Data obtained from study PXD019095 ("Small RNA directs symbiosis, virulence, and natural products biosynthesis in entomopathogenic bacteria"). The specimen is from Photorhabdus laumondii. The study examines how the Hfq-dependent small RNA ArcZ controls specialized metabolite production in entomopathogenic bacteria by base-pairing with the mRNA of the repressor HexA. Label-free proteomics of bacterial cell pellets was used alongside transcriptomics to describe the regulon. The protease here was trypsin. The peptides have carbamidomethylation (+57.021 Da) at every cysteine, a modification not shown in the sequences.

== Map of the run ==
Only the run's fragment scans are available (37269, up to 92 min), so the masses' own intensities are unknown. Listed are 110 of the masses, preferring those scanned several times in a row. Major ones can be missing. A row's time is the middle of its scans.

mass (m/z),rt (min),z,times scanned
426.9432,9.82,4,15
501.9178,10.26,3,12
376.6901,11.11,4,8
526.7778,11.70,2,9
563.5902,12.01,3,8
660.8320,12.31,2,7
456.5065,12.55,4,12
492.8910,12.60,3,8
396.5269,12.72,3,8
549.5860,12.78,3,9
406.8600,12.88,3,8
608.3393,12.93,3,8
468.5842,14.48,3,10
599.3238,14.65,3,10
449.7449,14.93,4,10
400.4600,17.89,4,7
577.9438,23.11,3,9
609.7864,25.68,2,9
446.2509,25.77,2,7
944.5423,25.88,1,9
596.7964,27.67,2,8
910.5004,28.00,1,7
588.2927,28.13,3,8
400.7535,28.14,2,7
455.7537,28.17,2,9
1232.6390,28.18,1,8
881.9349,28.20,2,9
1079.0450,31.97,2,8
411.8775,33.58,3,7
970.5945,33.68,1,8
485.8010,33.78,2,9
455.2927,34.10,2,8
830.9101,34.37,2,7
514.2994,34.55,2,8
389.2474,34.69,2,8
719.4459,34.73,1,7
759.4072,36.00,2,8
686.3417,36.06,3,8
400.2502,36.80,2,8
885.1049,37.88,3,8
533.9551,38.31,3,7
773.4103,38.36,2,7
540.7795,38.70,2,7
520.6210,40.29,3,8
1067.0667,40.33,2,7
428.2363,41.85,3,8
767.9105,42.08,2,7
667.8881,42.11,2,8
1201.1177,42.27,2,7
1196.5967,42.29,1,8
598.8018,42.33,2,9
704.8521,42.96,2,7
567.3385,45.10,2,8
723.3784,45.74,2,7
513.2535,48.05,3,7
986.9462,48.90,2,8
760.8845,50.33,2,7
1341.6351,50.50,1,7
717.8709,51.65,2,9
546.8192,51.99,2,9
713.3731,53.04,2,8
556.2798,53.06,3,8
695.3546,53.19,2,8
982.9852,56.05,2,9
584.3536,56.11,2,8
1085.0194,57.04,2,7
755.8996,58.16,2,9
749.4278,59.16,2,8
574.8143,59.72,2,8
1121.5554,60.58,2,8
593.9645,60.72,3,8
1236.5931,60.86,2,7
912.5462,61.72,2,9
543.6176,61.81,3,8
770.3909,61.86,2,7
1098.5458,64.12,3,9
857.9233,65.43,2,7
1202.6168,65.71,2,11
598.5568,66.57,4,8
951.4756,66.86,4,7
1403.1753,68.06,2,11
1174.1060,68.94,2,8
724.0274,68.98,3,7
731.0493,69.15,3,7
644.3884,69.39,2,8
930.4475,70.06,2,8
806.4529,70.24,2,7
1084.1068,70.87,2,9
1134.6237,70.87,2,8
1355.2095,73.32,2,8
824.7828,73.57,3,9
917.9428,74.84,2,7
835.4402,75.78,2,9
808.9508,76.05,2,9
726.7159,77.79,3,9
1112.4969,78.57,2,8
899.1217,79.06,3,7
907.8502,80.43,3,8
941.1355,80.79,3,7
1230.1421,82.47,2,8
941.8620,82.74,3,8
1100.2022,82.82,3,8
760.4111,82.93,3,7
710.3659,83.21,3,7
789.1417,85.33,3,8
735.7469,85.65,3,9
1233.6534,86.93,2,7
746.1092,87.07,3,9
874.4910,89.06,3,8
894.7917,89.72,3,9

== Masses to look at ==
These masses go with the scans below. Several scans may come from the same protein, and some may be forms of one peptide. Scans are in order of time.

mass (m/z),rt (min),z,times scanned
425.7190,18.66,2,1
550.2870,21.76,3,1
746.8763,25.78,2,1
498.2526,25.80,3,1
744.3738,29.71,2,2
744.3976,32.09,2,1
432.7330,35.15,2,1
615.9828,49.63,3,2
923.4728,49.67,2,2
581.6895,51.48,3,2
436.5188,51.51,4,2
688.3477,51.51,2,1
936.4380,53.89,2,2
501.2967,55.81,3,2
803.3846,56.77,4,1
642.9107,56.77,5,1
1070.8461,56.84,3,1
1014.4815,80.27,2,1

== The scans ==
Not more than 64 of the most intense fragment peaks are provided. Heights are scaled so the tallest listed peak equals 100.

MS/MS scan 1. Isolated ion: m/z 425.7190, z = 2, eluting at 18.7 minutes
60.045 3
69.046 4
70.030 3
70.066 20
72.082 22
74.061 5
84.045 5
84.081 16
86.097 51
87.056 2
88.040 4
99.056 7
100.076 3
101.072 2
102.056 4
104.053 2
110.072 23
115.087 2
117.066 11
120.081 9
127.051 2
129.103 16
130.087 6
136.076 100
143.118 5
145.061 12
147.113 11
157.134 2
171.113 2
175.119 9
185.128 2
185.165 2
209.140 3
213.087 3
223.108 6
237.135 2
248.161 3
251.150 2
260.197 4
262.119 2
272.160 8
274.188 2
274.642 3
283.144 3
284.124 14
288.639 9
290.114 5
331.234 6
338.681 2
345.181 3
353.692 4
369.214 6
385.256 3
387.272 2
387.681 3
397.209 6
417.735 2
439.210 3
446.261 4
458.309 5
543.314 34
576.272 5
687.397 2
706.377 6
Sequence: GSYPDAIK
Assignment confidence: 99%
From: Outer membrane protein assembly factor BamD (bamD, A0A6L9JR42)
Ions assigned:
  60.045 Imm-S
  70.066 Imm-P
  84.081 Imm-K-NH3
  86.097 Imm-L/I
  88.040 Imm-D
  117.066 a2
  127.051 b2-H2O
  129.103 y1-H2O
  130.087 y1-NH3
  136.076 Imm-Y
  145.061 b2
  147.113 y1
  157.134 internal AI-CO
  185.128 internal AI
  213.087 internal PD
  260.197 y2
  272.160 y5++
  284.124 internal PDA
  290.114 b3-H2O
  331.234 y3
  345.181 y6-NH3++
  353.692 y6++
  397.209 y7++
  446.261 y4
  543.314 y5
  706.377 y6

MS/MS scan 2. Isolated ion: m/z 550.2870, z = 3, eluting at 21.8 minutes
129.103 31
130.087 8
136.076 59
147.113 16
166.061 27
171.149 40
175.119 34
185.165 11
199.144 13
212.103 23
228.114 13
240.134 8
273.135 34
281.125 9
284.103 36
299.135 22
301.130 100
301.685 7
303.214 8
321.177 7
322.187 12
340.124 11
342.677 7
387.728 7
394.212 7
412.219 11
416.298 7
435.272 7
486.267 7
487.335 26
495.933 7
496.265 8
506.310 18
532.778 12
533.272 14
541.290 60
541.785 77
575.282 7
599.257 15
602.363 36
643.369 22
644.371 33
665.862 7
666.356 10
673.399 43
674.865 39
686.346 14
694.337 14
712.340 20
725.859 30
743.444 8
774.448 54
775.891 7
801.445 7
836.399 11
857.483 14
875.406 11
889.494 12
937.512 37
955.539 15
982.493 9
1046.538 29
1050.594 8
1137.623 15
Sequence: YHPNSLYTADAIKR
Assignment confidence: 99%
From: Outer membrane protein assembly factor BamD (bamD, A0A6L9JR42)
Ions assigned:
  136.076 Imm-Y
  175.119 y1
  212.103 internal PN
  273.135 a2
  281.125 internal PNS-H2O
  299.135 internal PNS
  301.130 b2
  301.685 y5++
  303.214 y2
  387.728 y7++
  412.219 internal PNSL
  416.298 y3
  487.335 y4
  495.933 y13+++
  496.265 y13+++ isotope
  575.282 internal PNSLY
  599.257 b5
  602.363 y5
  665.862 y12-H2O++
  666.356 y12-NH3++
  673.399 y6
  674.865 y12++
  694.337 b6-H2O
  712.340 b6
  774.448 y7
  875.406 b7
  937.512 y8
  1050.594 y9
  1137.623 y10

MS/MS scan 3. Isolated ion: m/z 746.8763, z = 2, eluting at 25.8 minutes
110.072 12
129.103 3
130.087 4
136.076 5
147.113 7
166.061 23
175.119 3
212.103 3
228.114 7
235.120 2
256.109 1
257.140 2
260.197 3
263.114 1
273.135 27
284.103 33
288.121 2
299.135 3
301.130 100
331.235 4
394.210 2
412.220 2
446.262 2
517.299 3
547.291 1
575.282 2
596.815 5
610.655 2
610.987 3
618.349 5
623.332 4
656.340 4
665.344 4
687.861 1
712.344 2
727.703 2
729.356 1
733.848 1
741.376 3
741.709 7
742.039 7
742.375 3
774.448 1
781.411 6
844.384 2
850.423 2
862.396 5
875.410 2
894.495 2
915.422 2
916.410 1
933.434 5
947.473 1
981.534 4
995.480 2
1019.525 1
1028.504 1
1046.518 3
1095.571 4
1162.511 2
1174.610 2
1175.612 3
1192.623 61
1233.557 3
Against scan 2, the neutral mass is about 156.10 Da lighter. Shared peaks include scan 2's b2, b6 and b7. Moved by the same mass: scan 2's y2 to 147.113 (y1 here), y3 to 260.197 (y2 here), y4 to 331.235 (y3 here), y5 to 446.262 (y4 here), y6 to 517.299 (y5 here).
Sequence: YHPNSLYTADAIK
Assignment confidence: 99%
From: Outer membrane protein assembly factor BamD (bamD, A0A6L9JR42)
Ions assigned:
  110.072 Imm-H
  129.103 y1-H2O
  130.087 y1-NH3
  136.076 Imm-Y
  147.113 y1
  212.103 internal PN
  235.120 internal HP
  260.197 y2
  273.135 a2
  288.121 internal TAD
  299.135 internal PNS
  301.130 b2
  331.235 y3
  412.220 internal PNSL
  446.262 y4
  517.299 y5
  575.282 internal PNSLY
  596.815 y11++
  618.349 y6
  656.340 y12-H2O++
  665.344 y12++
  712.344 b6
  781.411 y7
  875.410 b7
  894.495 y8
  981.534 y9
  1095.571 y10
  1162.511 b10
  1174.610 y11-H2O
  1192.623 y11
  1233.557 b11

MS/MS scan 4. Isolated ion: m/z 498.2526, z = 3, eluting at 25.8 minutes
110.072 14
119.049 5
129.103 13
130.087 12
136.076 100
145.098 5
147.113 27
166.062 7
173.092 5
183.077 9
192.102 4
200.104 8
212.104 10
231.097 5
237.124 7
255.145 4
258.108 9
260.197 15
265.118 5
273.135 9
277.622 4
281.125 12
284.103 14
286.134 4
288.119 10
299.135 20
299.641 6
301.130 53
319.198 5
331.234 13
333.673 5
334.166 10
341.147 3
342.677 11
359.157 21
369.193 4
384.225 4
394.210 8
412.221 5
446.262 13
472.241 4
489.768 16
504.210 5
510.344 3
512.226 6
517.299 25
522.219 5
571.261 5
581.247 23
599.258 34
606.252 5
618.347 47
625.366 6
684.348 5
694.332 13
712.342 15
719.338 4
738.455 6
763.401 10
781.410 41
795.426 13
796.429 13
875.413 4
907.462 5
Same neutral mass as scan 3, at another charge and at about the same time. Recurring here: scan 3's b7, y1, y2, y3, y4, y5, y6 and y7.
Sequence: YHPNSLYTADAIK
Assignment confidence: 99%
From: Outer membrane protein assembly factor BamD (bamD, A0A6L9JR42)
Ions assigned:
  110.072 Imm-H
  129.103 y1-H2O
  130.087 y1-NH3
  136.076 Imm-Y
  145.098 internal TA-CO
  147.113 y1
  173.092 internal TA
  212.104 internal PN
  237.124 internal YT-CO
  258.108 internal ADA
  260.197 y2
  265.118 internal YT
  273.135 a2
  281.125 internal PNS-H2O
  288.119 internal TAD
  299.135 internal PNS
  301.130 b2
  331.234 y3
  359.157 internal TADA
  412.221 internal PNSL
  446.262 y4
  512.226 b4
  517.299 y5
  571.261 a5
  581.247 b5-H2O
  599.258 b5
  618.347 y6
  684.348 a6
  694.332 b6-H2O
  712.342 b6
  763.401 y7-H2O
  781.410 y7
  875.413 b7

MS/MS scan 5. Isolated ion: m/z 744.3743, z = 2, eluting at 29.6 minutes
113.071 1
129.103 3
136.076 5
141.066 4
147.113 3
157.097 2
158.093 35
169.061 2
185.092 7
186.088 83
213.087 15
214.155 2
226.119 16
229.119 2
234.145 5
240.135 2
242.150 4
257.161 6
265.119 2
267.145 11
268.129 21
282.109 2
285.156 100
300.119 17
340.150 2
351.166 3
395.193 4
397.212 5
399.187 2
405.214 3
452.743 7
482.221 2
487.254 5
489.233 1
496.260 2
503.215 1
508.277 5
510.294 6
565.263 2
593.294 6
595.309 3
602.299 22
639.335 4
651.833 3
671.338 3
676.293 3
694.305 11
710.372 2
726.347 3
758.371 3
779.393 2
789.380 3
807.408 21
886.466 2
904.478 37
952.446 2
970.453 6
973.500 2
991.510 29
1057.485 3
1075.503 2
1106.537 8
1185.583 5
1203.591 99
Sequence: NAVPDSPPAEIYSK
Assignment confidence: 99%
From: Outer membrane protein assembly factor BamD (bamD, A0A6L9JR42)
Ions assigned:
  129.103 y1-H2O
  136.076 Imm-Y
  147.113 y1
  157.097 internal SP-CO
  158.093 a2
  169.061 b2-NH3
  185.092 internal SP
  186.088 b2
  213.087 internal PD
  234.145 y2
  257.161 a3
  267.145 b3-H2O
  268.129 b3-NH3
  282.109 internal PDS-H2O
  285.156 b3
  300.119 internal PDS
  395.193 internal PPAE
  397.212 y3
  399.187 internal VPDS
  452.743 y8++
  487.254 y9-H2O++
  496.260 y9++
  508.277 internal PPAEI
  510.294 y4
  565.263 internal PDSPPA
  593.294 y11-H2O++
  602.299 y11++
  639.335 y5
  651.833 y12++
  671.338 internal PPAEIY
  710.372 y6
  886.466 y8-H2O
  904.478 y8
  973.500 y9-H2O
  991.510 y9
  1106.537 y10
  1185.583 y11-H2O
  1203.591 y11

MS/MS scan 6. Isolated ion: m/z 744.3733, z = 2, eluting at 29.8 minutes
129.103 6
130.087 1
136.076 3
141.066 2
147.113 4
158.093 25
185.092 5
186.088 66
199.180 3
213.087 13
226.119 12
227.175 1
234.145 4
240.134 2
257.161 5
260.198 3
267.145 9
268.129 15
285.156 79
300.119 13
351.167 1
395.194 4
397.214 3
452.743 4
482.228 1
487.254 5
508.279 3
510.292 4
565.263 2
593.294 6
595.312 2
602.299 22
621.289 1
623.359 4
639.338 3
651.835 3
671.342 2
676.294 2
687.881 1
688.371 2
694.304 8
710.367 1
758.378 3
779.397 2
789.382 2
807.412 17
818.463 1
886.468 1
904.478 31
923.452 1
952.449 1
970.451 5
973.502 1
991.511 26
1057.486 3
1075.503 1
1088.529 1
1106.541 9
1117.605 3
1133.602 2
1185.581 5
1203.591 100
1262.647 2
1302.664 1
The same precursor as scan 5 and at about the same time. Shared peaks include scan 5's y6, y8, y8++, y9, y10, y11, y11++ and y12++.
Sequence: NAVPDSPPAEIYSK
Assignment confidence: 99%
From: Outer membrane protein assembly factor BamD (bamD, A0A6L9JR42)
Ions assigned:
  129.103 y1-H2O
  130.087 y1-NH3
  136.076 Imm-Y
  147.113 y1
  158.093 a2
  185.092 internal SP
  186.088 b2
  213.087 internal PD
  234.145 y2
  257.161 a3
  267.145 b3-H2O
  268.129 b3-NH3
  285.156 b3
  300.119 internal PDS
  395.194 internal PPAE
  452.743 y8++
  487.254 y9-H2O++
  508.279 internal PPAEI
  510.292 y4
  565.263 internal PDSPPA
  593.294 y11-H2O++
  602.299 y11++
  639.338 y5
  651.835 y12++
  671.342 internal PPAEIY
  710.367 y6
  886.468 y8-H2O
  904.478 y8
  973.502 y9-H2O
  991.511 y9
  1088.529 y10-H2O
  1106.541 y10
  1185.581 y11-H2O
  1203.591 y11
  1302.664 y12

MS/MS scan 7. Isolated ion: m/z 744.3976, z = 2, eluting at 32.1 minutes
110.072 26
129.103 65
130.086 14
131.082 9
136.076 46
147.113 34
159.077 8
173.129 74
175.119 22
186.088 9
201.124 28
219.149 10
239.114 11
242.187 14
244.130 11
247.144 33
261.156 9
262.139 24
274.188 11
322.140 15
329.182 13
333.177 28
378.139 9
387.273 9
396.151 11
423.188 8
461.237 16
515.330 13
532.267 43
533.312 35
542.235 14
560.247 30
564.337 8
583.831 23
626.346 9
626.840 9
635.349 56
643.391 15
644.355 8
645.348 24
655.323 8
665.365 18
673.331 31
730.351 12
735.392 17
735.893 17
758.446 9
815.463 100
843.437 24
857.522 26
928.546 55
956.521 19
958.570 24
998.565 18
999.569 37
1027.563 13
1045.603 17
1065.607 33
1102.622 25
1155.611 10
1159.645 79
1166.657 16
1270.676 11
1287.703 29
Sequence: SAYTHLGLIAQADK
Assignment confidence: 99%
From: Outer membrane protein assembly factor BamD (bamD, A0A6L9JR42)
Ions assigned:
  110.072 Imm-H
  129.103 y1-H2O
  130.086 y1-NH3
  131.082 a2
  136.076 Imm-Y
  147.113 y1
  159.077 b2
  239.114 internal TH
  244.130 y2-H2O
  262.139 y2
  322.140 b3
  333.177 y3
  423.188 b4
  461.237 y4
  533.312 y10++
  542.235 b5-H2O
  560.247 b5
  583.831 y11++
  655.323 b6-H2O
  665.365 y12++
  673.331 b6
  730.351 b7
  735.392 prec-H2O++
  735.893 prec-H2O++ isotope
  758.446 y7
  815.463 y8
  843.437 b8
  928.546 y9
  956.521 b9
  999.569 a10
  1027.563 b10
  1065.607 y10
  1155.611 b11
  1166.657 y11

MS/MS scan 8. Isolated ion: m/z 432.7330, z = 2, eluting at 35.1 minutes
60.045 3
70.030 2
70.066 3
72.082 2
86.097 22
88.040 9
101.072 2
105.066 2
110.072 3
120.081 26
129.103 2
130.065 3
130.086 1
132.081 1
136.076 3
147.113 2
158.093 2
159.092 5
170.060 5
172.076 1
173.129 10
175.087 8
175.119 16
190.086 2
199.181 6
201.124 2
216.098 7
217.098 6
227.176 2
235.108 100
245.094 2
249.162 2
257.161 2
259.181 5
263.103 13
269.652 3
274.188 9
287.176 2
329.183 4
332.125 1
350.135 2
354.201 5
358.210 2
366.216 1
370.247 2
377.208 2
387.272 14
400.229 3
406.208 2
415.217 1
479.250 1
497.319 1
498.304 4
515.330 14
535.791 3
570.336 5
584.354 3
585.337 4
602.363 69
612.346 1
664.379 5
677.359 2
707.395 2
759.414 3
Sequence: DFSQLVR
Assignment confidence: 99%
From: Outer membrane protein assembly factor BamD (bamD, A0A6L9JR42)
Ions assigned:
  60.045 Imm-S
  72.082 Imm-V
  86.097 Imm-L/I
  88.040 a1
  101.072 Imm-Q
  120.081 Imm-F
  158.093 y1-NH3
  175.119 y1
  216.098 internal SQ
  235.108 a2
  245.094 b2-H2O
  257.161 y2-NH3
  263.103 b2
  274.188 y2
  329.183 internal SQL
  332.125 b3-H2O
  350.135 b3
  366.216 y6-H2O++
  370.247 y3-NH3
  387.272 y3
  497.319 y4-H2O
  498.304 y4-NH3
  515.330 y4
  584.354 y5-H2O
  585.337 y5-NH3
  602.363 y5

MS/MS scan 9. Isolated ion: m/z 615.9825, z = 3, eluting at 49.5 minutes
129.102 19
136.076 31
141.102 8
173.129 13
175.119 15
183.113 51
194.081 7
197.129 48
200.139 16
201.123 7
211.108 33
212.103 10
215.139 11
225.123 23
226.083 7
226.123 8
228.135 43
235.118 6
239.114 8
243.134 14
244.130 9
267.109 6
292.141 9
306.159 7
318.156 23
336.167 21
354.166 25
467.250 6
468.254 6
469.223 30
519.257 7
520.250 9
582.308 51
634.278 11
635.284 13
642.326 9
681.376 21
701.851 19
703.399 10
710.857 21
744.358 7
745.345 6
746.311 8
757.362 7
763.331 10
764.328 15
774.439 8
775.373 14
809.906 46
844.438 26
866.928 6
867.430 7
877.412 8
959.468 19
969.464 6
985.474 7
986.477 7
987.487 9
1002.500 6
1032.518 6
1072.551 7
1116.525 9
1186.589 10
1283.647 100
Sequence: LNPTHPNIDYVLYMR
Assignment confidence: 99%
From: Outer membrane protein assembly factor BamD (bamD, A0A6L9JR42)
Ions assigned:
  136.076 Imm-Y
  175.119 y1
  200.139 a2
  211.108 b2-NH3
  212.103 internal NP
  228.135 b2
  235.118 y3++
  239.114 internal TH
  306.159 y2
  318.156 internal PTH-H2O
  336.167 internal PTH
  469.223 y3
  582.308 y4
  642.326 y10++
  681.376 y5
  701.851 y11-H2O++
  710.857 y11++
  757.362 b7-NH3
  809.906 y13++
  844.438 y6
  866.928 y14++
  867.430 y14++ isotope
  959.468 y7
  985.474 b9-NH3
  986.477 b9-NH3 isotope
  1002.500 b9
  1072.551 y8
  1186.589 y9
  1283.647 y10

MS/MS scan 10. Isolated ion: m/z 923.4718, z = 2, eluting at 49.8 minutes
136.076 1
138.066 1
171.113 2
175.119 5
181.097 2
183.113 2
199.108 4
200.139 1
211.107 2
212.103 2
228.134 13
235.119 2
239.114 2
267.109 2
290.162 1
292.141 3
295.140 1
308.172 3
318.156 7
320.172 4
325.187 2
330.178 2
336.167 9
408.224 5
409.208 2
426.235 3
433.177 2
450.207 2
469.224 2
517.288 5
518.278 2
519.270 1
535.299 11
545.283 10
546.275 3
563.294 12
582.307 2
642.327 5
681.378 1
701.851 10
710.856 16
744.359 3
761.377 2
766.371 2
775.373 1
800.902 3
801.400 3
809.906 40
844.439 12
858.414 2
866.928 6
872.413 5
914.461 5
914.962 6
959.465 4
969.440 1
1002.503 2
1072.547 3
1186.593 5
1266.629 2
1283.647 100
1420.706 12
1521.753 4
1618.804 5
The same neutral mass as scan 9, in a different charge state and at about the same time. Recurring here: that scan's y7, y8, y9, y10, y10++, y11++, y13++ and y14++.
Sequence: LNPTHPNIDYVLYMR
Assignment confidence: 99%
From: Outer membrane protein assembly factor BamD (bamD, A0A6L9JR42)
Ions assigned:
  136.076 Imm-Y
  171.113 internal PT-CO
  175.119 y1
  181.097 internal PT-H2O
  199.108 internal PT
  200.139 a2
  211.107 b2-NH3
  212.103 internal NP
  228.134 b2
  235.119 internal HP
  239.114 internal TH
  318.156 internal PTH-H2O
  325.187 b3
  336.167 internal PTH
  408.224 b4-H2O
  409.208 b4-NH3
  426.235 b4
  450.207 internal NPTH
  469.224 y3
  535.299 a5
  545.283 b5-H2O
  563.294 b5
  582.307 y4
  642.327 y10++
  681.378 y5
  701.851 y11-H2O++
  710.856 y11++
  761.377 y12++
  800.902 y13-H2O++
  801.400 y13-NH3++
  809.906 y13++
  844.439 y6
  858.414 y14-NH3++
  866.928 y14++
  914.461 prec-H2O++
  914.962 prec-NH3++
  959.465 y7
  1002.503 b9
  1072.547 y8
  1186.593 y9
  1266.629 y10-NH3
  1283.647 y10
  1420.706 y11
  1521.753 y12
  1618.804 y13

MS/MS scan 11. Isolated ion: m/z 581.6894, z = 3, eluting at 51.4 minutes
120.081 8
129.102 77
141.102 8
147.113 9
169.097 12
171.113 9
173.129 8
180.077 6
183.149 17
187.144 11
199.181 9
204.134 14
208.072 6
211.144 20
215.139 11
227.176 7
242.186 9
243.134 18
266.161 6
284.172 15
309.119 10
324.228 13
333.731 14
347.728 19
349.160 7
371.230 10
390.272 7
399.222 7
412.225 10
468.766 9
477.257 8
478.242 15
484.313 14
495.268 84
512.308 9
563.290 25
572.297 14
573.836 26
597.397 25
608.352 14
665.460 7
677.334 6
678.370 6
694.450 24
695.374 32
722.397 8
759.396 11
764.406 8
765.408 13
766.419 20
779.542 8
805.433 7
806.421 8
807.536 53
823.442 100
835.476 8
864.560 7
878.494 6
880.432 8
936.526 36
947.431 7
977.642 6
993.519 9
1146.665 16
Sequence: IKELLPLLGASLPNHK
Assignment confidence: 99%
From: Uncharacterized protein (GPY51_18695, A0A6L9JNE2)
Ions assigned:
  129.102 y1-H2O
  147.113 y1
  171.113 internal LG
  183.149 internal LP-CO
  199.181 internal LL-CO
  211.144 internal LP
  215.139 internal EL-CO
  227.176 internal LL
  242.186 b2
  243.134 internal EL
  266.161 y2-H2O
  284.172 y2
  324.228 internal LLP
  347.728 b6++
  349.160 internal PNH
  371.230 b3
  412.225 y8++
  468.766 y9++
  477.257 y4-H2O
  478.242 y4-NH3
  484.313 b4
  495.268 y4
  573.836 y11++
  597.397 b5
  608.352 y5
  694.450 b6
  766.419 y7
  779.542 a7
  805.433 y8-H2O
  806.421 y8-NH3
  807.536 b7
  823.442 y8
  936.526 y9
  977.642 b9
  1146.665 y11

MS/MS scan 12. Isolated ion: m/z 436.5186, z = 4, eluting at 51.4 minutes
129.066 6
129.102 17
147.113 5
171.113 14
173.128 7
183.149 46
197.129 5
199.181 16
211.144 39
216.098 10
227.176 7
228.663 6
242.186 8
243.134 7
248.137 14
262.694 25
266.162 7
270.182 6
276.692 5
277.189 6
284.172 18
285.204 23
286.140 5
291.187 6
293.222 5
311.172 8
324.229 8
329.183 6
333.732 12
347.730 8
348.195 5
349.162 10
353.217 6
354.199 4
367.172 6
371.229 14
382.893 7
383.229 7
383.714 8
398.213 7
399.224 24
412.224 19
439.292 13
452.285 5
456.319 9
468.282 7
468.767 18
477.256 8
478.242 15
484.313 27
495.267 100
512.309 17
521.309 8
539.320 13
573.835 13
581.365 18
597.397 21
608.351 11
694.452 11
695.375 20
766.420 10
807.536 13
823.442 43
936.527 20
Same neutral mass as scan 11, at another charge and at about the same time. Shared peaks include scan 11's y4, y5, y7, y8, y8++, y9, y9++ and y11++.
Sequence: IKELLPLLGASLPNHK
Assignment confidence: 99%
From: Uncharacterized protein (GPY51_18695, A0A6L9JNE2)
Ions assigned:
  129.066 internal GA
  129.102 y1-H2O
  147.113 y1
  171.113 internal LG
  183.149 internal LP-CO
  199.181 internal LL-CO
  211.144 internal LP
  216.098 internal GAS
  227.176 internal LL
  242.186 b2
  243.134 internal EL
  248.137 y4++
  266.162 y2-H2O
  284.172 y2
  324.229 internal LLP
  329.183 internal LGAS
  347.730 b6++
  348.195 y6++
  349.162 internal PNH
  353.217 b3-H2O
  354.199 b3-NH3
  371.229 b3
  382.893 y11+++
  383.229 y11+++ isotope
  383.714 y7++
  398.213 y3
  412.224 y8++
  452.285 internal PLLGA
  456.319 a4
  468.767 y9++
  477.256 y4-H2O
  478.242 y4-NH3
  484.313 b4
  495.267 y4
  539.320 internal PLLGAS
  573.835 y11++
  597.397 b5
  608.351 y5
  694.452 b6
  766.420 y7
  807.536 b7
  823.442 y8
  936.527 y9

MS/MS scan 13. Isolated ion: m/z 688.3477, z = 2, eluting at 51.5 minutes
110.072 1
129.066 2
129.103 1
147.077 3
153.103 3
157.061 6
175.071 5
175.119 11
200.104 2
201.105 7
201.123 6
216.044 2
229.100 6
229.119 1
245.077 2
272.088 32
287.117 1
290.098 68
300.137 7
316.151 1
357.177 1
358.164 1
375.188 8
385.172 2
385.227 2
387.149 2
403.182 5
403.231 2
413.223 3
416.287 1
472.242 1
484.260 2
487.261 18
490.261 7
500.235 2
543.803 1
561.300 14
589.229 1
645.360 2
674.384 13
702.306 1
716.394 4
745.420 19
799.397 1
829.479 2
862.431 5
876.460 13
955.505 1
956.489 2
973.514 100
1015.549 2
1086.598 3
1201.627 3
Sequence: SSDLPMALASIDR
Assignment confidence: 99%
From: Outer membrane protein assembly factor BamD (bamD, A0A6L9JR42)
Ions assigned:
  147.077 a2
  157.061 b2-H2O
  175.071 b2
  175.119 y1
  201.105 internal PM-CO
  201.123 internal SI
  229.100 internal PM
  229.119 internal DL
  272.088 b3-H2O
  290.098 b3
  300.137 internal PMA
  316.151 internal SDL
  375.188 a4
  385.172 b4-H2O
  403.182 b4
  403.231 y3
  413.223 internal LPMA
  472.242 a5
  484.260 internal PMALA
  487.261 y9++
  490.261 y4
  500.235 b5
  543.803 y10++
  561.300 y5
  674.384 y6
  702.306 b7
  745.420 y7
  876.460 y8
  955.505 y9-H2O
  956.489 y9-NH3
  973.514 y9
  1086.598 y10
  1201.627 y11

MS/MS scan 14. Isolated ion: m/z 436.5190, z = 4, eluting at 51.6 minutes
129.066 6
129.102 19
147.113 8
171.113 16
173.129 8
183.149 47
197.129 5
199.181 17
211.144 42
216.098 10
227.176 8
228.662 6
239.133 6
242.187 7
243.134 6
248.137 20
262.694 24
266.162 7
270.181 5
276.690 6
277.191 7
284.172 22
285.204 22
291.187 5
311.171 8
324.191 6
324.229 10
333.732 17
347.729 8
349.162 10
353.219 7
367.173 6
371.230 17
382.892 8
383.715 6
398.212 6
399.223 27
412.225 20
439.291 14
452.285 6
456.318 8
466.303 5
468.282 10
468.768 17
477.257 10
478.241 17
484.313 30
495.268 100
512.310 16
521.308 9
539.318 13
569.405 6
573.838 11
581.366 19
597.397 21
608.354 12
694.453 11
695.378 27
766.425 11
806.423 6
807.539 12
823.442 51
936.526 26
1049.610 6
The same neutral mass as scan 11, in a different charge state and at about the same time. The peaks in common include that scan's y4, y5, y7, y8, y8++, y9, y9++ and y11++.
Sequence: IKELLPLLGASLPNHK
Assignment confidence: 99%
From: Uncharacterized protein (GPY51_18695, A0A6L9JNE2)
Ions assigned:
  129.066 internal GA
  129.102 y1-H2O
  147.113 y1
  171.113 internal LG
  183.149 internal LP-CO
  199.181 internal LL-CO
  211.144 internal LP
  216.098 internal GAS
  227.176 internal LL
  242.187 b2
  243.134 internal EL
  248.137 y4++
  266.162 y2-H2O
  284.172 y2
  324.229 internal LLP
  347.729 b6++
  349.162 internal PNH
  353.219 b3-H2O
  371.230 b3
  382.892 y11+++
  383.715 y7++
  398.212 y3
  412.225 y8++
  452.285 internal PLLGA
  456.318 a4
  466.303 b4-H2O
  468.768 y9++
  477.257 y4-H2O
  478.241 y4-NH3
  484.313 b4
  495.268 y4
  539.318 internal PLLGAS
  569.405 a5
  573.838 y11++
  597.397 b5
  608.354 y5
  694.453 b6
  695.378 y6
  766.425 y7
  806.423 y8-NH3
  807.539 b7
  823.442 y8
  936.526 y9
  1049.610 y10

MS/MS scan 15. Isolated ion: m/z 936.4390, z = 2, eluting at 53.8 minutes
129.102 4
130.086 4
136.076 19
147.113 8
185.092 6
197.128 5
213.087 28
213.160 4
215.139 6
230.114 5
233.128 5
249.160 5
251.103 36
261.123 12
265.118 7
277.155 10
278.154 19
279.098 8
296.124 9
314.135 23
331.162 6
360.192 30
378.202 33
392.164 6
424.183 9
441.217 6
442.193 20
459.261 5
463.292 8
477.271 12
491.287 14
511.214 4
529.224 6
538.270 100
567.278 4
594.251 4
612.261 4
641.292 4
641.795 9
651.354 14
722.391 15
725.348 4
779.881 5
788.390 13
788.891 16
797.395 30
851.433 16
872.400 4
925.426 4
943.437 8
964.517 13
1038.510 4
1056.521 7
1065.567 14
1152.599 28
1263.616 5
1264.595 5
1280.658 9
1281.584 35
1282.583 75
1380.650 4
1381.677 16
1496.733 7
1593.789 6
Sequence: DYPDTQSTLEALPYMK
Assignment confidence: 99%
From: Outer membrane protein assembly factor BamD (bamD, A0A6L9JR42)
Ions assigned:
  129.102 y1-H2O
  130.086 y1-NH3
  136.076 Imm-Y
  147.113 y1
  185.092 internal PD-CO
  213.087 internal PD
  230.114 internal TQ
  251.103 a2
  261.123 y2-NH3
  278.154 y2
  279.098 b2
  296.124 internal PDT-H2O
  314.135 internal PDT
  392.164 internal PYM
  441.217 y3
  442.193 internal PDTQ
  529.224 internal PDTQS
  538.270 y4
  651.354 y5
  722.391 y6
  788.390 y14-H2O++
  788.891 y14-H2O++ isotope
  797.395 y14++
  851.433 y7
  964.517 y8
  1065.567 y9
  1152.599 y10
  1280.658 y11
  1496.733 y13
  1593.789 y14
Probable co-eluting peptide: ITYLVPTQQMEAFSDK/2 at m/z 935.97, with b2 215.139, b3 378.202, b4 491.287, y5 567.278, y11 1281.584, y12 1380.650

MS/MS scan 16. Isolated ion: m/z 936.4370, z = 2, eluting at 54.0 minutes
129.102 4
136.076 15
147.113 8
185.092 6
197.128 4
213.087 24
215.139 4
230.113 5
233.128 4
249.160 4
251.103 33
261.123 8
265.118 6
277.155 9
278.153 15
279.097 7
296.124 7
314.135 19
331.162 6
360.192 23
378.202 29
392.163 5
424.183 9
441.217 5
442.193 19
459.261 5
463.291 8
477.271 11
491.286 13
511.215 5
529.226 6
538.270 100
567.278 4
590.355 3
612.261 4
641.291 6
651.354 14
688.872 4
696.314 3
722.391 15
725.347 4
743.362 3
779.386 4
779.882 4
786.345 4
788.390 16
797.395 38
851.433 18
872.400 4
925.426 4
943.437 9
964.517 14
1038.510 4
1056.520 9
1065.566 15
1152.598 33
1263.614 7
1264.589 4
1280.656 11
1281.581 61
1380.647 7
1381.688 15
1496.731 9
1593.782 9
The same precursor as scan 15 and at about the same time. The peaks in common include that scan's y7, y8, y9, y10, y11, y13, y14 and y14++.
Sequence: DYPDTQSTLEALPYMK
Assignment confidence: 99%
From: Outer membrane protein assembly factor BamD (bamD, A0A6L9JR42)
Ions assigned:
  129.102 y1-H2O
  136.076 Imm-Y
  147.113 y1
  185.092 internal PD-CO
  213.087 internal PD
  230.113 internal TQ
  251.103 a2
  261.123 y2-NH3
  278.153 y2
  279.097 b2
  296.124 internal PDT-H2O
  314.135 internal PDT
  392.163 internal PYM
  441.217 y3
  442.193 internal PDTQ
  529.226 internal PDTQS
  538.270 y4
  651.354 y5
  722.391 y6
  788.390 y14-H2O++
  797.395 y14++
  851.433 y7
  964.517 y8
  1065.566 y9
  1152.598 y10
  1280.656 y11
  1496.731 y13
  1593.782 y14
Probable co-eluting peptide: ITYLVPTQQMEAFSDK/2 at m/z 935.97, with b2 215.139, b3 378.202, b4 491.286, y5 567.278, b5 590.355, y6 696.314, y11 1281.581, y12 1380.647

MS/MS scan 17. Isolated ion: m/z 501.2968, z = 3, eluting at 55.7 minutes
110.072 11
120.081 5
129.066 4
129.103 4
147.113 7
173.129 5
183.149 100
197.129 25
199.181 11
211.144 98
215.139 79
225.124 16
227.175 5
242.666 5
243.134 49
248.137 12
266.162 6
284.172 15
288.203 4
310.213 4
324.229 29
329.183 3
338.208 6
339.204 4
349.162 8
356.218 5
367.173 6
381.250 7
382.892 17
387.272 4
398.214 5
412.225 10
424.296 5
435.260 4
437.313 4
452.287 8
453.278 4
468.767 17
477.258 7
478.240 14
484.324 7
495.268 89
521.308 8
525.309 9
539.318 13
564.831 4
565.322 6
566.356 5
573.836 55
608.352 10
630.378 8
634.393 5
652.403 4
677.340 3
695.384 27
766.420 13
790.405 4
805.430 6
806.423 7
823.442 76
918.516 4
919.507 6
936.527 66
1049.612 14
Relative to scan 12, the neutral mass is about 241.18 Da lighter. Shared peaks include scan 12's y5, y7, y8, y8++, y9, y9++, y11++ and y11+++. Shifted by that mass: that scan's b4 to 243.134 (b2 here), b5 to 356.218 (b3 here), b7 to 566.356 (b5 here).
Sequence: ELLPLLGASLPNHK
Assignment confidence: 99%
From: Uncharacterized protein (GPY51_18695, A0A6L9JNE2)
Ions assigned:
  110.072 Imm-H
  129.066 internal GA
  129.103 y1-H2O
  147.113 y1
  183.149 internal LP-CO
  199.181 internal LL-CO
  211.144 internal LP
  215.139 a2
  225.124 b2-H2O
  227.175 internal LL
  243.134 b2
  248.137 y4++
  266.162 y2-H2O
  284.172 y2
  324.229 internal LLP
  329.183 internal LGAS
  338.208 b3-H2O
  349.162 internal PNH
  356.218 b3
  381.250 internal PLLG
  382.892 y11+++
  398.214 y3
  412.225 y8++
  435.260 b4-H2O
  437.313 internal LLPL
  452.287 internal PLLGA
  468.767 y9++
  477.258 y4-H2O
  478.240 y4-NH3
  495.268 y4
  525.309 y10++
  539.318 internal PLLGAS
  564.831 y11-H2O++
  565.322 y11-NH3++
  566.356 b5
  573.836 y11++
  608.352 y5
  630.378 y12++
  695.384 y6
  766.420 y7
  805.430 y8-H2O
  806.423 y8-NH3
  823.442 y8
  918.516 y9-H2O
  919.507 y9-NH3
  936.527 y9
  1049.612 y10

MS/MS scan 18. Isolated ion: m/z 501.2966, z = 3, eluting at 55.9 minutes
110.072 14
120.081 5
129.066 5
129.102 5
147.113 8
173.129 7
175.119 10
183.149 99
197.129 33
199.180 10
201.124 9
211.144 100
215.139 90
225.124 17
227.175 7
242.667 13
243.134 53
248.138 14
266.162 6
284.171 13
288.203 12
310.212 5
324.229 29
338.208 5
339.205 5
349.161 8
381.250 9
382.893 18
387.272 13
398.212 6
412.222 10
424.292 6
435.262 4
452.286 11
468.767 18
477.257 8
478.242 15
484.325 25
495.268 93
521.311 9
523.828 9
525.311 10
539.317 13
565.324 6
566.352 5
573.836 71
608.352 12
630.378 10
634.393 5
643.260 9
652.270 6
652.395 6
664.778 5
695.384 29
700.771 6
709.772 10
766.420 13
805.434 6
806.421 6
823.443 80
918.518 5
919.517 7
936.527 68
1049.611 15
The same precursor as scan 17 and at about the same time. Recurring here: that scan's y8++, y9, y9++, y10, y10++, y11++, y11+++ and y12++.
Sequence: ELLPLLGASLPNHK
Assignment confidence: 99%
From: Uncharacterized protein (GPY51_18695, A0A6L9JNE2)
Ions assigned:
  110.072 Imm-H
  129.066 internal GA
  129.102 y1-H2O
  147.113 y1
  173.129 internal SL-CO
  183.149 internal LP-CO
  199.180 internal LL-CO
  201.124 internal SL
  211.144 internal LP
  215.139 a2
  225.124 b2-H2O
  227.175 internal LL
  243.134 b2
  248.138 y4++
  266.162 y2-H2O
  284.171 y2
  324.229 internal LLP
  338.208 b3-H2O
  349.161 internal PNH
  381.250 internal PLLG
  382.893 y11+++
  398.212 y3
  412.222 y8++
  435.262 b4-H2O
  452.286 internal PLLGA
  468.767 y9++
  477.257 y4-H2O
  478.242 y4-NH3
  495.268 y4
  525.311 y10++
  539.317 internal PLLGAS
  565.324 y11-NH3++
  566.352 b5
  573.836 y11++
  608.352 y5
  630.378 y12++
  695.384 y6
  766.420 y7
  805.434 y8-H2O
  806.421 y8-NH3
  823.443 y8
  918.518 y9-H2O
  936.527 y9
  1049.611 y10

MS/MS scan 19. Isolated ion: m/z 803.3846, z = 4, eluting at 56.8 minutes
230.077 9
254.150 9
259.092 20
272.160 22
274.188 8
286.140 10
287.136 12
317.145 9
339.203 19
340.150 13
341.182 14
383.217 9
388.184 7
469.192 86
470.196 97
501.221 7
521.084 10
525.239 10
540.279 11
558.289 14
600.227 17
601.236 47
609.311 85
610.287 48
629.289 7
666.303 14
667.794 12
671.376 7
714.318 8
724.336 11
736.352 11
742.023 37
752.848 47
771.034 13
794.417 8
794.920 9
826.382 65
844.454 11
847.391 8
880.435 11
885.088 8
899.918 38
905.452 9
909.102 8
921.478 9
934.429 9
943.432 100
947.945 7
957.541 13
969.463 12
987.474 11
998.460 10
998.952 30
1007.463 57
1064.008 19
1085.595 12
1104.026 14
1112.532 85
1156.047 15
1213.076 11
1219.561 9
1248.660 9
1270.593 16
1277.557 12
Sequence: GLTSQALDNSPLQSFFGIDHSDRDPEHAR
Assignment confidence: 99%
From: Outer membrane protein assembly factor BamD (bamD, A0A6L9JR42)
Ions assigned:
  230.077 internal DN
  254.150 b3-H2O
  272.160 b3
  286.140 internal GID
  287.136 internal SQA
  317.145 internal TSQ
  339.203 internal PLQ
  341.182 b4-H2O
  383.217 y3
  388.184 internal TSQA
  540.279 b6-H2O
  558.289 b6
  609.311 y5
  610.287 y10++
  629.289 y16+++
  667.794 y11++
  671.376 b7
  724.336 y6
  742.023 y19+++
  752.848 y13++
  771.034 y20+++
  826.382 y14++
  847.391 y22+++
  880.435 y7
  885.088 y23+++
  899.918 y15++
  934.429 y16-H2O++
  943.432 y16++
  969.463 b10-H2O
  987.474 b10
  998.460 y17-H2O++
  998.952 y17-NH3++
  1007.463 y17++
  1064.008 y18++
  1104.026 y19-NH3++
  1112.532 y19++
  1156.047 y20++
  1213.076 y21++
  1219.561 y10
  1270.593 y22++

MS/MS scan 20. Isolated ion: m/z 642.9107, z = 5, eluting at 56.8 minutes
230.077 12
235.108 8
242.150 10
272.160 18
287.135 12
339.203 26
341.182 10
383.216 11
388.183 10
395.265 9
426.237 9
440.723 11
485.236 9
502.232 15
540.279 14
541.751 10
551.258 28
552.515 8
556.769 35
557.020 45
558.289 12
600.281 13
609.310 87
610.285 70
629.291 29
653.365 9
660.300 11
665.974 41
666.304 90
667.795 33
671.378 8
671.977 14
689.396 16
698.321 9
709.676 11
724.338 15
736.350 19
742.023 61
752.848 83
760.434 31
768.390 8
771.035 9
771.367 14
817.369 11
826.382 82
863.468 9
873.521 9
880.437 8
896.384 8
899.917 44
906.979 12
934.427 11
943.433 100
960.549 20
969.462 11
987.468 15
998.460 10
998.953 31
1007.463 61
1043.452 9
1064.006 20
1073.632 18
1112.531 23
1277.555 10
Same neutral mass as scan 19, at another charge and at about the same time. Shared peaks include that scan's y15++, y16++, y16+++, y17++, y18++, y19++, y19+++ and y20+++.
Sequence: GLTSQALDNSPLQSFFGIDHSDRDPEHAR
Assignment confidence: 99%
From: Outer membrane protein assembly factor BamD (bamD, A0A6L9JR42)
Ions assigned:
  230.077 internal DN
  235.108 internal SF
  242.150 internal LQ
  272.160 b3
  287.135 internal SQA
  339.203 internal PLQ
  341.182 b4-H2O
  383.216 y3
  388.183 internal TSQA
  426.237 internal SPLQ
  440.723 y7++
  502.232 y13+++
  540.279 b6-H2O
  541.751 y9++
  551.258 y14+++
  558.289 b6
  600.281 y15+++
  609.310 y5
  610.285 y10++
  629.291 y16+++
  653.365 b7-H2O
  667.795 y11++
  671.378 b7
  671.977 y17+++
  709.676 y18+++
  724.338 y6
  742.023 y19+++
  752.848 y13++
  768.390 b8-H2O
  771.035 y20+++
  771.367 y20+++ isotope
  826.382 y14++
  880.437 y7
  899.917 y15++
  934.427 y16-H2O++
  943.433 y16++
  969.462 b10-H2O
  987.468 b10
  998.460 y17-H2O++
  998.953 y17-NH3++
  1007.463 y17++
  1064.006 y18++
  1112.531 y19++

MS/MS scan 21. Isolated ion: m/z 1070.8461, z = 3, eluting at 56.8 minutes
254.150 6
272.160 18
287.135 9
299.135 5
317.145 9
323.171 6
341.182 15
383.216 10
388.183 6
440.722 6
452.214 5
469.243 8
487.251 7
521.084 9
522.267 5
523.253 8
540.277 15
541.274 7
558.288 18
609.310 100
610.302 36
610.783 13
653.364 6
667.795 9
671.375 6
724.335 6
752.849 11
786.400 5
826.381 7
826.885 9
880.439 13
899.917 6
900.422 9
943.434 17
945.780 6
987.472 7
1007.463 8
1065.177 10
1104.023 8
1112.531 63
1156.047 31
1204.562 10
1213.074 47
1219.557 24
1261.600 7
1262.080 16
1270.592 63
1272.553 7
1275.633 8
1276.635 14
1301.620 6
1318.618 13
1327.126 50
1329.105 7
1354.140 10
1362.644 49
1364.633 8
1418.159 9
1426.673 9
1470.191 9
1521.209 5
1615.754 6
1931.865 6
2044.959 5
The same neutral mass as scan 20, at another charge and at about the same time. The peaks in common include that scan's y7++, y11++, y13++, y14++, y15++, y16++, y17++ and y19++.
Sequence: GLTSQALDNSPLQSFFGIDHSDRDPEHAR
Assignment confidence: 99%
From: Outer membrane protein assembly factor BamD (bamD, A0A6L9JR42)
Ions assigned:
  254.150 b3-H2O
  272.160 b3
  287.135 internal SQA
  299.135 internal NSP
  317.145 internal TSQ
  341.182 b4-H2O
  383.216 y3
  388.183 internal TSQA
  440.722 y7++
  469.243 b5-H2O
  487.251 b5
  540.277 b6-H2O
  541.274 b6-H2O isotope
  558.288 b6
  609.310 y5
  653.364 b7-H2O
  667.795 y11++
  671.375 b7
  724.335 y6
  752.849 y13++
  786.400 b8
  826.381 y14++
  826.885 y14++ isotope
  880.439 y7
  899.917 y15++
  900.422 y15++ isotope
  943.434 y16++
  987.472 b10
  1007.463 y17++
  1065.177 prec-NH3+++
  1104.023 y19-NH3++
  1112.531 y19++
  1156.047 y20++
  1204.562 y21-NH3++
  1213.074 y21++
  1219.557 y10
  1262.080 y22-NH3++
  1270.592 y22++
  1301.620 b24++
  1318.618 y23-NH3++
  1327.126 y23++
  1354.140 y24-NH3++
  1362.644 y24++
  1418.159 y25-NH3++
  1426.673 y25++
  1470.191 y26++

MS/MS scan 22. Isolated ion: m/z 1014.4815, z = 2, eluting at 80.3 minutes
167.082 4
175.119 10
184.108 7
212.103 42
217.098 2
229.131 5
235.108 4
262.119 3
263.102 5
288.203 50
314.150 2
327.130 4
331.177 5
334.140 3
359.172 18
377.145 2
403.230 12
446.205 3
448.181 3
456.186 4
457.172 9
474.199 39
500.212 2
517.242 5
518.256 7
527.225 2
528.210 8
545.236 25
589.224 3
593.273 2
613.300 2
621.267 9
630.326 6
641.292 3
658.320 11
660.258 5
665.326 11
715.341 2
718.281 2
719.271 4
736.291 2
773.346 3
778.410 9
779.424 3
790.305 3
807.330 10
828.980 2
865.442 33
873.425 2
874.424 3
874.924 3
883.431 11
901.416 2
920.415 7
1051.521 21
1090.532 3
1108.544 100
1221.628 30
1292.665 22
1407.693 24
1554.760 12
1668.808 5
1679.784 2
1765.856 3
Sequence: FDPNFDAIGWSLFDDIR
Assignment confidence: 99%
From: Uncharacterized protein (GPY51_18695, A0A6L9JNE2)
Ions assigned:
  175.119 y1
  184.108 internal PN-CO
  212.103 internal PN
  235.108 a2
  262.119 internal NF
  263.102 b2
  288.203 y2
  327.130 internal DPN
  334.140 internal FDA
  359.172 internal PNF
  377.145 internal NFD
  403.230 y3
  446.205 a4
  448.181 internal NFDA
  456.186 b4-H2O
  457.172 b4-NH3
  474.199 b4
  518.256 y4
  545.236 internal PNFDA
  593.273 a5
  621.267 b5
  658.320 internal PNFDAI
  665.326 y5
  718.281 b6-H2O
  719.271 b6-NH3
  736.291 b6
  778.410 y6
  779.424 y6 isotope
  790.305 b7-NH3
  807.330 b7
  865.442 y7
  874.424 y15-H2O++
  874.924 y15-NH3++
  883.431 y15++
  920.415 b8
  1051.521 y8
  1090.532 y9-H2O
  1108.544 y9
  1221.628 y10
  1292.665 y11
  1407.693 y12
  1554.760 y13
  1668.808 y14
  1765.856 y15

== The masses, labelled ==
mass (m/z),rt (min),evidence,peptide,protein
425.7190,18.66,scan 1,GSYPDAIK,bamD
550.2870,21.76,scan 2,YHPNSLYTADAIKR,bamD
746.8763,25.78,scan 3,YHPNSLYTADAIK,bamD
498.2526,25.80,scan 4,YHPNSLYTADAIK,bamD
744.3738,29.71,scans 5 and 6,NAVPDSPPAEIYSK,bamD
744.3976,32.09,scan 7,SAYTHLGLIAQADK,bamD
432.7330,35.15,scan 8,DFSQLVR,bamD
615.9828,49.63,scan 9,LNPTHPNIDYVLYMR,bamD
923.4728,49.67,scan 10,LNPTHPNIDYVLYMR,bamD
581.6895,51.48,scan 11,IKELLPLLGASLPNHK,Uncharacterized protein (A0A6L9JNE2)
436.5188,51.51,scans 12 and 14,IKELLPLLGASLPNHK,Uncharacterized protein (A0A6L9JNE2)
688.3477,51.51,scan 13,SSDLPMALASIDR,bamD
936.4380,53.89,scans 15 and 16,DYPDTQSTLEALPYMK,bamD
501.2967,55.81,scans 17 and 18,ELLPLLGASLPNHK,Uncharacterized protein (A0A6L9JNE2)
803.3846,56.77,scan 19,GLTSQALDNSPLQSFFGIDHSDRDPEHAR,bamD
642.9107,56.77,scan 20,GLTSQALDNSPLQSFFGIDHSDRDPEHAR,bamD
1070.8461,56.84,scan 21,GLTSQALDNSPLQSFFGIDHSDRDPEHAR,bamD
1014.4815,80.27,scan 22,FDPNFDAIGWSLFDDIR,Uncharacterized protein (A0A6L9JNE2)

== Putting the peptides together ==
- Scans 1, 2, 3, 4, 5, 6, 7, 8, 9, 10, 13, 15, 16, 19, 20 and 21: 10 peptides of Outer membrane protein assembly factor BamD (bamD, A0A6L9JR42). These scans cover residues 25-38, 46-53, 82-94, 98-141, 146-166 and 204-233 of its 243 residues.
- Scans 11, 12, 14, 17, 18 and 22: 3 peptides of Uncharacterized protein (GPY51_18695, A0A6L9JNE2). These scans cover residues 164-196 of its 201 residues.